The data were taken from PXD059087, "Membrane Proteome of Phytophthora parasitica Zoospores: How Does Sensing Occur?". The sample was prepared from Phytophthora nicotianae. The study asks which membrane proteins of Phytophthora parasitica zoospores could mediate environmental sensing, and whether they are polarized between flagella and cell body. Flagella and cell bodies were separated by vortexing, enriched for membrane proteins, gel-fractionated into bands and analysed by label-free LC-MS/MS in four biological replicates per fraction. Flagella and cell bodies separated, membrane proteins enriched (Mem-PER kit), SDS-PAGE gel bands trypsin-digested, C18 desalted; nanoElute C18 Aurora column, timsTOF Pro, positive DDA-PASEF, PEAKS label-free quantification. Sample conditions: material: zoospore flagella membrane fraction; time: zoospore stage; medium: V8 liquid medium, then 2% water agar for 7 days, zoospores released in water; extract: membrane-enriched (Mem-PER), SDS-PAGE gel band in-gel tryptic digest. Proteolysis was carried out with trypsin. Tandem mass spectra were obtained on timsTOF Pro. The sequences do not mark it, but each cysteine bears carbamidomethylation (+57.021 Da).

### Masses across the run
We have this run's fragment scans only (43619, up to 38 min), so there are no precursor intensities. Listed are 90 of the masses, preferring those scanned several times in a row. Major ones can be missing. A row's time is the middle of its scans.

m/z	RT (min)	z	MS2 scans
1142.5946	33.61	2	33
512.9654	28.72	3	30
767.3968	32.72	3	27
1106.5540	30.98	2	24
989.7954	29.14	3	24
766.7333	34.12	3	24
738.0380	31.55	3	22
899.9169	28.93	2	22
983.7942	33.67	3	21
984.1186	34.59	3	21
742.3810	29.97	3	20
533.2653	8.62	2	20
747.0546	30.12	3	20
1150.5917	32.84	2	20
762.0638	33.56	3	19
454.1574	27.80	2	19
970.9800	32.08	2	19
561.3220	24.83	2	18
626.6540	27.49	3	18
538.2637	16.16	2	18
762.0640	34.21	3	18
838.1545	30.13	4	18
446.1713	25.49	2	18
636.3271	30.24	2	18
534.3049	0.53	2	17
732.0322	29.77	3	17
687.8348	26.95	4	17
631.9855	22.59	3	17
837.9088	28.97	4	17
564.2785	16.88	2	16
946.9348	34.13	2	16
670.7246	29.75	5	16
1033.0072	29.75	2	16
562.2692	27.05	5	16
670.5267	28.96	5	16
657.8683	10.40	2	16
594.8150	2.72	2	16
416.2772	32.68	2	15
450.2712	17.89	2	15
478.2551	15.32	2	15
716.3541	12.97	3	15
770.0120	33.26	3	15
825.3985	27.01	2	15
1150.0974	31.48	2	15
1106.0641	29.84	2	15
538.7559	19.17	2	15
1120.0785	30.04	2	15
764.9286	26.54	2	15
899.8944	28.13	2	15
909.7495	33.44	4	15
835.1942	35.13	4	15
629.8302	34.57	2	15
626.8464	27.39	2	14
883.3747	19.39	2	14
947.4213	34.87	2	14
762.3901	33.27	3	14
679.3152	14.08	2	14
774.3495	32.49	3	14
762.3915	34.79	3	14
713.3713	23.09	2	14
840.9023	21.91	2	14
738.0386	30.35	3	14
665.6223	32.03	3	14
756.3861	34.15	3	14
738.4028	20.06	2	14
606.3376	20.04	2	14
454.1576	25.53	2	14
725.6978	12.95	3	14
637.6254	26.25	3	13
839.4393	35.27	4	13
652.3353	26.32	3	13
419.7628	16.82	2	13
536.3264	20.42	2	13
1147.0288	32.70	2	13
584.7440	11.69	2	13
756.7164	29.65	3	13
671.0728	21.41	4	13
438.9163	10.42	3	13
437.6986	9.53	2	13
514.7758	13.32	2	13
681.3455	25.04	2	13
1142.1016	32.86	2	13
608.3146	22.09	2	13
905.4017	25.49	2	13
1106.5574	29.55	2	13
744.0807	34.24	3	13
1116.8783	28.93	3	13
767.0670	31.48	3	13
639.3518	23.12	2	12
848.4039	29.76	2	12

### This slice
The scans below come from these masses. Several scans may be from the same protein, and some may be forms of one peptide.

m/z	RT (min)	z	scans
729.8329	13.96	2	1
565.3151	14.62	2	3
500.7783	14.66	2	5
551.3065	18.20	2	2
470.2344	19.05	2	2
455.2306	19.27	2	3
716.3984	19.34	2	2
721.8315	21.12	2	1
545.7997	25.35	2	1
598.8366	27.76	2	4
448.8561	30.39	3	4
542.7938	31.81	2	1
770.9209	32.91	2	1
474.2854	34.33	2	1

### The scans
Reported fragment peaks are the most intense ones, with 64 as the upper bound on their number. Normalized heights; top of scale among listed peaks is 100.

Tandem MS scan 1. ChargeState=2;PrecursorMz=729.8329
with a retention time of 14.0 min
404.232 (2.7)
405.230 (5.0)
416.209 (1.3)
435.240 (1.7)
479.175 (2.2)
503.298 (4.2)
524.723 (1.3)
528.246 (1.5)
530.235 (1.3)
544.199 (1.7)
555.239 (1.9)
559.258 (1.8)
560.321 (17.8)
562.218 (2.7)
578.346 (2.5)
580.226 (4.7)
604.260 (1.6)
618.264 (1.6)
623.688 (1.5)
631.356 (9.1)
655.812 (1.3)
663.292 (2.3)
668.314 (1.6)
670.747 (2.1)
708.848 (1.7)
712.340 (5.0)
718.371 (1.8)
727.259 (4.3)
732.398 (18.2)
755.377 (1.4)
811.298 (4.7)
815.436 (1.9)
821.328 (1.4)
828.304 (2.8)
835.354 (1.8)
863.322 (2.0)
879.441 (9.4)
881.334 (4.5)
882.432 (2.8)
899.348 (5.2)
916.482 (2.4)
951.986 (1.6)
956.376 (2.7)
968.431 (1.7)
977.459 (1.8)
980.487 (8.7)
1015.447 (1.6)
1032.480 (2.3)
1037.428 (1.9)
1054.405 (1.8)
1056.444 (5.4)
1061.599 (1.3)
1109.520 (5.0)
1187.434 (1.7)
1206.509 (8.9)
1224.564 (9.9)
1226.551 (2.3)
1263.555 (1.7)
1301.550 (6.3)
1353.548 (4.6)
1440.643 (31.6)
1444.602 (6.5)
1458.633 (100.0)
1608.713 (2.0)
Fragment assignments: 404.23 = y4, 479.18 = b4, 503.30 = y5, 560.32 = y6, 562.22 = b5-H2O, 580.23 = b5, 604.26 = y12-NH3^2, 631.36 = y7, 727.26 = b6, 732.40 = y8, 815.44 = y9-CH4SO, 828.30 = b7, 835.35 = b8-CH4SO, 879.44 = y9, 881.33 = b8-H2O, 899.35 = b8, 916.48 = y10-CH4SO, 956.38 = b9, 980.49 = y10, 1037.43 = b10-H2O, 1109.52 = y11, 1224.56 = y12
Best hit: SFDETM(ox)TAGVGTAR
Certainty: high, 99%
Protein: TKL protein kinase (L914_10293, W2N727)

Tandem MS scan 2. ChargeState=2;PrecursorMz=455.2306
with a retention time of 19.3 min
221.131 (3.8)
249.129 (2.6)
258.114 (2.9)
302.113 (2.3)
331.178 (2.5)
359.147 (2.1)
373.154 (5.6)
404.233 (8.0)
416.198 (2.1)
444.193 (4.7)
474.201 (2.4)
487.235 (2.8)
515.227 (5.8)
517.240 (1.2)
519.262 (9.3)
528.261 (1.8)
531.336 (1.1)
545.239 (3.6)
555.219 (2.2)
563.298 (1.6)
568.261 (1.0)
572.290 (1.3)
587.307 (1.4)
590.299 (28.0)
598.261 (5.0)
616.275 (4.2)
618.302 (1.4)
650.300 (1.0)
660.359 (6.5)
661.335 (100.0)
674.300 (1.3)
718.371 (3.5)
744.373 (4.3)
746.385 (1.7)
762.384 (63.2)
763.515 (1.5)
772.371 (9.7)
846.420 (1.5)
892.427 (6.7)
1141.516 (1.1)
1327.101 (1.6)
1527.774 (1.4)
Fragment assignments: 221.13 = a2, 249.13 = b2, 373.15 = int ADW, 404.23 = y3, 444.19 = int AADW, 519.26 = y4, 572.29 = y5-H2O, 590.30 = y5, 661.34 = y6, 674.30 = b6-H2O, 744.37 = y7-H2O, 762.38 = y7
Best hit: FTAADWAK
Certainty: high, 99%
Protein: a variant or close relative of DUF445 domain-containing protein (AM587_10002628, A0A0W8CHI8)

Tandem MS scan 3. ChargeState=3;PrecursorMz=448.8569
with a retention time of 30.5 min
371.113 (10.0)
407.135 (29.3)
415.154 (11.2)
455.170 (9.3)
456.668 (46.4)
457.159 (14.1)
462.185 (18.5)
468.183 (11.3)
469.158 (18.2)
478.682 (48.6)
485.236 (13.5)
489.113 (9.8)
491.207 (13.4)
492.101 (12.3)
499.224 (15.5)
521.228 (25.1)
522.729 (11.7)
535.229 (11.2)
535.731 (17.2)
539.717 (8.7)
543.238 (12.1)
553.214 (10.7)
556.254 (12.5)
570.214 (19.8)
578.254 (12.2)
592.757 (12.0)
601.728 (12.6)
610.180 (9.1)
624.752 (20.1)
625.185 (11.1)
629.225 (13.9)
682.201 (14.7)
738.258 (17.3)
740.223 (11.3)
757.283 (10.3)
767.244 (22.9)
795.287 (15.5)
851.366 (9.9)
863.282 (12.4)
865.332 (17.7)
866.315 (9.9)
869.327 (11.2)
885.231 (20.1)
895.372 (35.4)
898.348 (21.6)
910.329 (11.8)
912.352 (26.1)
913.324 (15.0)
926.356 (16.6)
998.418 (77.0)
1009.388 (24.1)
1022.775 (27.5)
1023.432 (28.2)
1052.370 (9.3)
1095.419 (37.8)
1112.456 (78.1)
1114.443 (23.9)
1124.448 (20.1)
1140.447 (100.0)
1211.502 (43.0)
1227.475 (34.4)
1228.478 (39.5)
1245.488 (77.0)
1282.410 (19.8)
Fragment assignments: none
Best hit: no peptide assigned

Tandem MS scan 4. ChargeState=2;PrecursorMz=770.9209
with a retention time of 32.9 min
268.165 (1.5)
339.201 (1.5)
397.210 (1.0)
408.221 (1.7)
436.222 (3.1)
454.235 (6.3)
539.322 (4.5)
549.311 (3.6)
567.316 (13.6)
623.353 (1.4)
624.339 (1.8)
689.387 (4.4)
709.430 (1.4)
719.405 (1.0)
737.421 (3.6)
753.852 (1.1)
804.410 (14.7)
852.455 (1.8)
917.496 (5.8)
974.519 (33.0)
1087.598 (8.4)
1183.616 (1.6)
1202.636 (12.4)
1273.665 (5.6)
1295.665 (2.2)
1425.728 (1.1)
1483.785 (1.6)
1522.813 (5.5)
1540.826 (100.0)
Fragment assignments: 268.17 = b3, 339.20 = b4, 397.21 = int PLAD, 436.22 = b5-H2O, 454.24 = b5, 539.32 = a6, 549.31 = b6-H2O, 567.32 = b6, 624.34 = b7, 689.39 = y6, 709.43 = a8, 719.41 = b8-H2O, 737.42 = b8, 804.41 = y7, 852.46 = b9, 917.50 = y8, 974.52 = y9, 1087.60 = y10, 1202.64 = y11, 1273.67 = y12, 1295.67 = b13, 1483.79 = y14, 1540.83 = precursor
Best hit: GPLADIGIDSENLVK
Certainty: high, 99%
Protein: DUF445 domain-containing protein (AM587_10002628, A0A0W8CHI8)

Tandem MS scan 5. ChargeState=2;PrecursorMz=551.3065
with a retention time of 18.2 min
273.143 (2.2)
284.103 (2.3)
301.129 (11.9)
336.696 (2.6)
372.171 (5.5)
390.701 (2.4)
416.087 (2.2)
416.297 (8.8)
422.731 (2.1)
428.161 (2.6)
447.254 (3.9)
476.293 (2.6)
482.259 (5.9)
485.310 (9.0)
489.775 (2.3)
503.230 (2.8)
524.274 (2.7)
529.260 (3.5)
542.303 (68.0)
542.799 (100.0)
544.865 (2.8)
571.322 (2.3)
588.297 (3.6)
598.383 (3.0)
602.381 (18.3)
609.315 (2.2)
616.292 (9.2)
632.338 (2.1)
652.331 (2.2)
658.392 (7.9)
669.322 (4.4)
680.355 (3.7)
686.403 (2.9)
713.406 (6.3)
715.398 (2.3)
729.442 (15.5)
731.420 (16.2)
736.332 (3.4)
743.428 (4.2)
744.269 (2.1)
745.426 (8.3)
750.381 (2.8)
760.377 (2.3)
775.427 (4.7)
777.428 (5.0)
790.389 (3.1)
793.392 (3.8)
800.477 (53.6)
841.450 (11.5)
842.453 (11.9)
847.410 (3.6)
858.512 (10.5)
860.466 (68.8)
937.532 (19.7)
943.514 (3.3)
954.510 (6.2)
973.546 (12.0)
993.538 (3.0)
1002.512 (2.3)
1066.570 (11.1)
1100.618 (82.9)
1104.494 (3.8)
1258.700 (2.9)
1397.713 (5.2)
Fragment assignments: 416.30 = y3, 542.30 = precursor-H2O^2, 542.80 = precursor-NH3^2, 602.38 = y4, 713.41 = y5-H2O, 731.42 = y5, 842.45 = y6-H2O, 860.47 = y6, 973.55 = y7
Best hit: QLEEWLKR
Certainty: high, 99%
Protein: DUF445 domain-containing protein (AM587_10002628, A0A0W8CHI8)

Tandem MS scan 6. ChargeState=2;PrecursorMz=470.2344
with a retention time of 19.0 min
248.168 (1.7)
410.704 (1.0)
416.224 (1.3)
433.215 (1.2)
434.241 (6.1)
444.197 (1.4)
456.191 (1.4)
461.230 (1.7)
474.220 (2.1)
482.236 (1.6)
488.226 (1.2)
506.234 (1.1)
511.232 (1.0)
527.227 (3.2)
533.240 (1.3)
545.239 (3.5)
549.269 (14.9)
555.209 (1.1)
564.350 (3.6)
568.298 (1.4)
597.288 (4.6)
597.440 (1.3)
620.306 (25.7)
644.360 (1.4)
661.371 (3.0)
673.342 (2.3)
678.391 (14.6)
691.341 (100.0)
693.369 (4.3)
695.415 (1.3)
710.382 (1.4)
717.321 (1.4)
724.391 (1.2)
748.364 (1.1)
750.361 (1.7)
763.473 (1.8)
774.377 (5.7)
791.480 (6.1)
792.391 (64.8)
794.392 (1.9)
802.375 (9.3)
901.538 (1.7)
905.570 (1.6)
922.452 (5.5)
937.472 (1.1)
Fragment assignments: 434.24 = y3, 461.23 = precursor-H2O^2, 549.27 = y4, 620.31 = y5, 691.34 = y6, 774.38 = y7-H2O, 792.39 = y7
Best hit: FTAADWTK
Certainty: high, 99%
Protein: DUF445 domain-containing protein (AM587_10002628, A0A0W8CHI8)

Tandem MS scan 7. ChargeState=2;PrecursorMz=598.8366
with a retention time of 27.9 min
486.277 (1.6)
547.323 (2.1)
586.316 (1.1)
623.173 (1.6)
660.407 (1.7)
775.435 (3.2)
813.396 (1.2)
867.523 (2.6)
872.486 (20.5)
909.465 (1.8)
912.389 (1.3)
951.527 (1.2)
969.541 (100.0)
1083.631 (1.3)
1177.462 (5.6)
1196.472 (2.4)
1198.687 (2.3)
Fragment assignments: 547.32 = y5, 660.41 = y6, 775.44 = y7, 872.49 = y8, 909.47 = b9, 951.53 = y9-H2O, 969.54 = y9
Best hit: LNPPDLATSLR
Certainty: high, 99%
Protein: DUF445 domain-containing protein (AM587_10002628, A0A0W8CHI8)

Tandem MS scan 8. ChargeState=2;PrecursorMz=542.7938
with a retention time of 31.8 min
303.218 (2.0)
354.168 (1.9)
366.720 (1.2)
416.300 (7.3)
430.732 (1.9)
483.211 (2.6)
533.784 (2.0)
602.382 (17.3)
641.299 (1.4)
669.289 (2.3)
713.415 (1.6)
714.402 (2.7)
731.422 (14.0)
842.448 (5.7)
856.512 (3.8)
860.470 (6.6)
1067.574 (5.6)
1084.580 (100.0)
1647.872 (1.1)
Compared with scan 5, this peptide measures about 17.03 Da lighter. Shared peaks include scan 5's y3, y4, y5 and y6.
Fragment assignments: 303.22 = y2, 354.17 = b3, 416.30 = y3, 430.73 = y6^2, 483.21 = b4, 533.78 = precursor-H2O^2, 602.38 = y4, 641.30 = a5, 669.29 = b5, 713.42 = y5-H2O, 714.40 = y5-NH3, 731.42 = y5, 842.45 = y6-H2O, 860.47 = y6, 1084.58 = precursor
Best hit: (pyro)-QLEEWLKR
Certainty: high, 99%
Protein: DUF445 domain-containing protein (AM587_10002628, A0A0W8CHI8)

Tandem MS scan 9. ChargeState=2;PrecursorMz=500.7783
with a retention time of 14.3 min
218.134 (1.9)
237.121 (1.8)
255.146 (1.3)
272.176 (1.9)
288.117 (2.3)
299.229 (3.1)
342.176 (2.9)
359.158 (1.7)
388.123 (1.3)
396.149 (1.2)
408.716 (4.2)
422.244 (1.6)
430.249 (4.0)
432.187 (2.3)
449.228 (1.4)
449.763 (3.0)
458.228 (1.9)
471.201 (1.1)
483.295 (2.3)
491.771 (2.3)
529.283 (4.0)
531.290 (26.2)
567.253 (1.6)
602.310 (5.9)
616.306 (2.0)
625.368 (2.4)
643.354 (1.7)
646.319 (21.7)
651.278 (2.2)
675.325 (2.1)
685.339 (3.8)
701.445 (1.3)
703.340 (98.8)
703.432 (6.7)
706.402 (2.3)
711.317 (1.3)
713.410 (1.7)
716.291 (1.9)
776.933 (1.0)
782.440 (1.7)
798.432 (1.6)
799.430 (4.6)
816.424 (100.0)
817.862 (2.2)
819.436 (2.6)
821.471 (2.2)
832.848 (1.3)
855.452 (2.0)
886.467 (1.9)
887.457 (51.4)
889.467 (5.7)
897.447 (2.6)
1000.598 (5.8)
Fragment assignments: 255.15 = y2-NH3, 272.18 = y2, 342.18 = y3-NH3, 408.72 = y8^2, 491.77 = precursor-H2O^2, 531.29 = y5, 646.32 = y6, 703.34 = y7, 816.42 = y8, 887.46 = y9
Best hit: LALGDTASPR
Certainty: high, 99%
Protein: Uncharacterized protein (AM587_10012492, W2MKJ7)

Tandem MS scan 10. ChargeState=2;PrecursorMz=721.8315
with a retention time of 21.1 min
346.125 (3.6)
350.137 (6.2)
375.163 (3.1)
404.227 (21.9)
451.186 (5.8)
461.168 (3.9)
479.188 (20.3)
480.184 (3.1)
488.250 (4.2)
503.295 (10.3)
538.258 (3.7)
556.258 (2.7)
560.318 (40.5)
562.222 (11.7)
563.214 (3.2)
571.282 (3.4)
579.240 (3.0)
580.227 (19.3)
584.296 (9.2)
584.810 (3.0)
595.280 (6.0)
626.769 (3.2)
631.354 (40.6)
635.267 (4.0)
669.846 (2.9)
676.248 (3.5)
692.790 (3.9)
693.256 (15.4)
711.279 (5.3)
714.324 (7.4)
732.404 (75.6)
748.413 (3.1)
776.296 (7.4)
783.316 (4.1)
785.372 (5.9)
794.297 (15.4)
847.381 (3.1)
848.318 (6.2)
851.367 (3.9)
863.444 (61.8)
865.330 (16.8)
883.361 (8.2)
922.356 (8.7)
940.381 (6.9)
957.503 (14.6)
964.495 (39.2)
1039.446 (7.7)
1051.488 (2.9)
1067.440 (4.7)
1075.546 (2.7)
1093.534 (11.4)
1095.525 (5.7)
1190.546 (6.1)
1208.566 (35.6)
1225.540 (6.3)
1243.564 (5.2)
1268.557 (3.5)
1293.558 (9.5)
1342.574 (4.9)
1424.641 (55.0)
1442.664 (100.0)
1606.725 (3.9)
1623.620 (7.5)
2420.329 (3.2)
Against scan 1, the neutral mass is about 16.00 Da lighter. The peaks in common include that scan's b5, y4, y5, y6, y7 and y8. Shifted by that mass: that scan's b8 to 883.36, b9 to 940.38, y9 to 863.44, y10 to 964.50, y11 to 1093.53.
Fragment assignments: 346.13 = int DET, 350.14 = b3, 404.23 = y4, 461.17 = b4-H2O, 503.30 = y5, 560.32 = y6, 562.22 = b5-H2O, 580.23 = b5, 631.35 = y7, 693.26 = b6-H2O, 732.40 = y8, 794.30 = b7-H2O, 863.44 = y9, 883.36 = b8, 922.36 = b9-H2O, 940.38 = b9, 964.50 = y10, 1039.45 = b10, 1093.53 = y11, 1190.55 = y12-H2O, 1208.57 = y12, 1268.56 = b13, 1442.66 = precursor
Best hit: SFDETMTAGVGTAR
Certainty: high, 99%
Protein: TKL protein kinase (L914_10293, W2N727)

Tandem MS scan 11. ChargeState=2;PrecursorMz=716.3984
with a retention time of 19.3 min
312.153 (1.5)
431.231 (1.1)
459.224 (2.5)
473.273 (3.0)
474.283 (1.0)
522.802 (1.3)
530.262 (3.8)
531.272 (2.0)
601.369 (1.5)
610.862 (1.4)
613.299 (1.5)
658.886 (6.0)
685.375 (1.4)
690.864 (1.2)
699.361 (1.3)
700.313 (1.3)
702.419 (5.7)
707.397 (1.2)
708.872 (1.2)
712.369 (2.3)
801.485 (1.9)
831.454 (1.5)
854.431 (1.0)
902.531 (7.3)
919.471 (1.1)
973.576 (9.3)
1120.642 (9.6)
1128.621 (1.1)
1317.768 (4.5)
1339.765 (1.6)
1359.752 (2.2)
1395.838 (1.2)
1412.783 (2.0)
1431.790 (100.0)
Fragment assignments: 312.15 = b3, 431.23 = a4, 459.22 = b4, 473.27 = y5, 530.26 = b5, 601.37 = y6, 613.30 = b6-H2O, 658.89 = y13^2, 702.42 = y7, 707.40 = precursor-H2O^2, 712.37 = b7-H2O, 801.49 = y8, 902.53 = y9, 973.58 = y10, 1120.64 = y11, 1431.79 = precursor
Best hit: DPVFATVTKPATGK
Certainty: high, 99%
Protein: Peroxisomal membrane protein PEX16 (AM587_10016399, A0A0W8CGP7)

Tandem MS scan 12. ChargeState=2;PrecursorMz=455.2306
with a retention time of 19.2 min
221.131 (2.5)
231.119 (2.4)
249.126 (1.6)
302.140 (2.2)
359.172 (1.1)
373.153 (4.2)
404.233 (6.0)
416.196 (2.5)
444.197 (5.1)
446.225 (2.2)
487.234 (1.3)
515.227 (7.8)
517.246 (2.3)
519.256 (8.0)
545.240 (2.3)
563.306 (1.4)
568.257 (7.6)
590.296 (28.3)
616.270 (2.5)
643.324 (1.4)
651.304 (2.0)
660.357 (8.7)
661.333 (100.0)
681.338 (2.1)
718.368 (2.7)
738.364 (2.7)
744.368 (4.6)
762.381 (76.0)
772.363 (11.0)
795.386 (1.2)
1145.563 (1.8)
Same precursor as scan 2 and at about the same time. Recurring here: scan 2's b2, y3, y4, y5, y6 and y7.
Fragment assignments: 221.13 = a2, 249.13 = b2, 373.15 = int ADW, 404.23 = y3, 446.23 = precursor-H2O^2, 519.26 = y4, 590.30 = y5, 643.32 = y6-H2O, 661.33 = y6, 744.37 = y7-H2O, 762.38 = y7
Best hit: FTAADWAK
Certainty: high, 99%
Protein: a variant or close relative of DUF445 domain-containing protein (AM587_10002628, A0A0W8CHI8)

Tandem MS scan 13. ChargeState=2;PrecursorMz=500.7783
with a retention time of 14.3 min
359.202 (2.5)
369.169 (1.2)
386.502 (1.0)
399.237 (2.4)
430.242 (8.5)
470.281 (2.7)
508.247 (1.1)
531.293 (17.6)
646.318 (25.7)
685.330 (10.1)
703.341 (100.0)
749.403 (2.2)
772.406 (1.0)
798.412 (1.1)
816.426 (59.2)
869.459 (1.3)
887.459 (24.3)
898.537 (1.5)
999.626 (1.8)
Same precursor as scan 9 and at about the same time. Recurring here: scan 9's y5, y6, y7, y8 and y9.
Fragment assignments: 359.20 = y3, 430.24 = y4, 531.29 = y5, 646.32 = y6, 685.33 = y7-H2O, 703.34 = y7, 798.41 = y8-H2O, 816.43 = y8, 869.46 = y9-H2O, 887.46 = y9
Best hit: LALGDTASPR
Certainty: high, 99%
Protein: Uncharacterized protein (AM587_10012492, W2MKJ7)

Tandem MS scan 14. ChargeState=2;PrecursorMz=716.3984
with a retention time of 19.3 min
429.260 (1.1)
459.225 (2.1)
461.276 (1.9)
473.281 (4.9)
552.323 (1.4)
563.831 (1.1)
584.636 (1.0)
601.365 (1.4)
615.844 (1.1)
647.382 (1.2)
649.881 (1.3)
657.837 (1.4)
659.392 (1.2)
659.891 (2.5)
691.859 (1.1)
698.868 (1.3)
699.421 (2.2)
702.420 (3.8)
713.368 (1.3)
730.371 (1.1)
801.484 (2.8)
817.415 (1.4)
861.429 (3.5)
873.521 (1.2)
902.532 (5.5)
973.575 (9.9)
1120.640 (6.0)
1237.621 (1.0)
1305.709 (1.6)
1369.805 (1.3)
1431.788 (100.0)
The same precursor as scan 11 and at about the same time. Recurring here: scan 11's b4, y5, y6, y7, y8, y9, y10 and y11.
Fragment assignments: 459.23 = b4, 473.28 = y5, 601.37 = y6, 649.88 = y13-H2O^2, 702.42 = y7, 730.37 = b7, 801.48 = y8, 902.53 = y9, 973.58 = y10, 1120.64 = y11, 1431.79 = precursor
Best hit: DPVFATVTKPATGK
Certainty: high, 99%
Protein: Peroxisomal membrane protein PEX16 (AM587_10016399, A0A0W8CGP7)

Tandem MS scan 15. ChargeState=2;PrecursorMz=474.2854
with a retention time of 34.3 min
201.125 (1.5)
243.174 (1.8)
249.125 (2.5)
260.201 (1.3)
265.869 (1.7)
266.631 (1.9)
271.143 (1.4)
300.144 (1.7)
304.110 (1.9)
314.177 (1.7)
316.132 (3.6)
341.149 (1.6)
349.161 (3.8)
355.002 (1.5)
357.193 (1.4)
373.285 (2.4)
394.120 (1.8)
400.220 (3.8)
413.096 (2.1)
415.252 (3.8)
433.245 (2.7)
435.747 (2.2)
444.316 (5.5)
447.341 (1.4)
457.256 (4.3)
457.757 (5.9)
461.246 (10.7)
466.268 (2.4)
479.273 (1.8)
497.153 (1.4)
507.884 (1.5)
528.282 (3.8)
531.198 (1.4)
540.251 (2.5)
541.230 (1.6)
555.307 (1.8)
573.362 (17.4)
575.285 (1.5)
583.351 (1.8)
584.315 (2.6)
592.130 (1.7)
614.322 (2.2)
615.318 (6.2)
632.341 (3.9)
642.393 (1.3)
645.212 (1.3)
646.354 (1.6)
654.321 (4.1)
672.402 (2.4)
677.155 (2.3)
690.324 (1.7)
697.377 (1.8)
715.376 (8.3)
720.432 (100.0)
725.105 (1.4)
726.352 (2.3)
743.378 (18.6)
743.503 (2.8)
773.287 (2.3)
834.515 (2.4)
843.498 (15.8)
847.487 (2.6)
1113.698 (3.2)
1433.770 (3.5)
Fragment assignments: 243.17 = y2-NH3, 260.20 = y2, 357.19 = b3-H2O, 373.29 = y3, 444.32 = y4, 573.36 = y5, 575.29 = b5, 720.43 = y6
Best hit: NIFEAILK
Certainty: fairly high, 85%
Protein: DUF445 domain-containing protein (AM587_10002628, A0A0W8CHI8)

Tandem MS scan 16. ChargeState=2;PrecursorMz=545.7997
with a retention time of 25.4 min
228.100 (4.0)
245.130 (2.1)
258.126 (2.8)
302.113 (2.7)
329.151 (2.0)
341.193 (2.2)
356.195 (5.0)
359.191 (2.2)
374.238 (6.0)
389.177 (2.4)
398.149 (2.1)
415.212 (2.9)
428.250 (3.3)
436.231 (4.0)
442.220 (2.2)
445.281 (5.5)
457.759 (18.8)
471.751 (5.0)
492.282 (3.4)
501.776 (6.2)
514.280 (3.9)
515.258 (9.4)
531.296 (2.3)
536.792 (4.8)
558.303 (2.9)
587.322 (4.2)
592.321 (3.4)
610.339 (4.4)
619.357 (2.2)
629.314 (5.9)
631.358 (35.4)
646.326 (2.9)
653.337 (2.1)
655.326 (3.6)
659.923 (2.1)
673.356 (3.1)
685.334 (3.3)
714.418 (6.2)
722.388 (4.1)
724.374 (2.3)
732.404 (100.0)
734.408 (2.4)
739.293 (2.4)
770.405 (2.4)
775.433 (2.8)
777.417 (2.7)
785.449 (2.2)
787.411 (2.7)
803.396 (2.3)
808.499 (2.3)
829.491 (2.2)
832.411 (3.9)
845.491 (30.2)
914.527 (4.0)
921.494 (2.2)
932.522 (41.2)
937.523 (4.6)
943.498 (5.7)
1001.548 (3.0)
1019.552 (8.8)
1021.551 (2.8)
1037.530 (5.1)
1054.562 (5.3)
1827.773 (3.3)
Fragment assignments: 228.10 = b3-H2O, 258.13 = int WA, 359.19 = b4, 374.24 = y3, 428.25 = y4-NH3, 445.28 = y4, 457.76 = y8-H2O^2, 536.79 = precursor-H2O^2, 631.36 = y5, 646.33 = b6, 732.40 = y6, 845.49 = y7, 932.52 = y8, 1001.55 = y9-H2O, 1019.55 = y9
Best hit: ASSLTWANLK
Certainty: high, 99%
Protein: TKL protein kinase (L914_10293, W2N727)

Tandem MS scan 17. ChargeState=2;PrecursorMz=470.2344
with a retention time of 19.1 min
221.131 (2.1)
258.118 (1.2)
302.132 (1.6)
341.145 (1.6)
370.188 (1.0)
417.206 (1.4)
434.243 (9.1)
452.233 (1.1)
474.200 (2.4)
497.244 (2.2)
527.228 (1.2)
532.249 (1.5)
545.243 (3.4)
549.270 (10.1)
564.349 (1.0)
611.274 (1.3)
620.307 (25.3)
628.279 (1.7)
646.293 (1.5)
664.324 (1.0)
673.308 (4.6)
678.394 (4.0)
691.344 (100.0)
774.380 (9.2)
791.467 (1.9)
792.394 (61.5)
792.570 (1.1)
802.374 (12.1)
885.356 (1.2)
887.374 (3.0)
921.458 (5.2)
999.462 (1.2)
Same precursor as scan 6 and at about the same time. Recurring here: scan 6's y3, y4, y5, y6 and y7.
Fragment assignments: 221.13 = a2, 434.24 = y3, 474.20 = int ADWT, 532.25 = y4-NH3, 549.27 = y4, 620.31 = y5, 691.34 = y6, 774.38 = y7-H2O, 792.39 = y7
Best hit: FTAADWTK
Certainty: high, 99%
Protein: DUF445 domain-containing protein (AM587_10002628, A0A0W8CHI8)

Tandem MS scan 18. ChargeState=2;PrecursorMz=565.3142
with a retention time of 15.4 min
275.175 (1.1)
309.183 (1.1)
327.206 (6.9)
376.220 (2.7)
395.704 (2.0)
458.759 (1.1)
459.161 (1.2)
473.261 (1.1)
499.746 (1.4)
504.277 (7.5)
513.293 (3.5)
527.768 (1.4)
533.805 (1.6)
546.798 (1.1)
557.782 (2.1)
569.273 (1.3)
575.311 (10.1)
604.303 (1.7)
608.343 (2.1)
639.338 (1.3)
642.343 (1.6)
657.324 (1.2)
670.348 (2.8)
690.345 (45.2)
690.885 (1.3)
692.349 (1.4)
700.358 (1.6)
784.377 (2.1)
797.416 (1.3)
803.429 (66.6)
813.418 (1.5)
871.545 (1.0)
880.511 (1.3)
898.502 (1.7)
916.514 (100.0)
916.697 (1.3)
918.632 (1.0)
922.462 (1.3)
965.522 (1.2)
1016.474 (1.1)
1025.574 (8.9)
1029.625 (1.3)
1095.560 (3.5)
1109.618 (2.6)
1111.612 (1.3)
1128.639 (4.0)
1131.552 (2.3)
Fragment assignments: 275.18 = y3, 327.21 = b3, 376.22 = y4, 458.76 = y9^2, 504.28 = y5, 575.31 = y6, 608.34 = b6-H2O, 690.35 = y7, 803.43 = y8, 898.50 = y9-H2O, 916.51 = y9, 965.52 = b10-H2O
Best hit: NVLIDAQTGAK
Certainty: high, 99%
Protein: TKL protein kinase (L914_10293, W2N727)

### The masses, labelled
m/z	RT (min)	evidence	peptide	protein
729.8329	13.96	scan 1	SFDETM(ox)TAGVGTAR	TKL protein kinase (W2N727)
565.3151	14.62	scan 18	NVLIDAQTGAK	TKL protein kinase (W2N727)
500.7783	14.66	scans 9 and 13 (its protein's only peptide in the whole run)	LALGDTASPR	Uncharacterized protein (W2MKJ7) (rests on one peptide)
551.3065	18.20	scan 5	QLEEWLKR	DUF445 domain-containing protein (A0A0W8CHI8)
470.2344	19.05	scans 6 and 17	FTAADWTK	DUF445 domain-containing protein (A0A0W8CHI8)
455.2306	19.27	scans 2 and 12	FTAADWAK	a variant or close relative of DUF445 domain-containing protein (A0A0W8CHI8)
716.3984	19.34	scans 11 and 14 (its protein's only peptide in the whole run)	DPVFATVTKPATGK	Peroxisomal membrane protein PEX16 (A0A0W8CGP7) (rests on one peptide)
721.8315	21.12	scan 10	SFDETMTAGVGTAR	TKL protein kinase (W2N727)
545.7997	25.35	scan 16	ASSLTWANLK	TKL protein kinase (W2N727)
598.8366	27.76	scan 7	LNPPDLATSLR	DUF445 domain-containing protein (A0A0W8CHI8)
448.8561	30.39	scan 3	not assigned	-
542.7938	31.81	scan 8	(pyro)-QLEEWLKR	DUF445 domain-containing protein (A0A0W8CHI8)
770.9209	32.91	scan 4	GPLADIGIDSENLVK	DUF445 domain-containing protein (A0A0W8CHI8)
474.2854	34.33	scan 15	NIFEAILK	DUF445 domain-containing protein (A0A0W8CHI8)

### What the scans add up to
- Scans 1, 10, 16 and 18: 3 peptides of TKL protein kinase (L914_10293, W2N727). These scans cover residues 521-530, 560-570 and 581-594 of its 699 residues.
- Scans 2, 4, 5, 6, 7, 8, 12, 15 and 17: 6 peptides of DUF445 domain-containing protein (AM587_10002628, A0A0W8CHI8) or of its close relatives.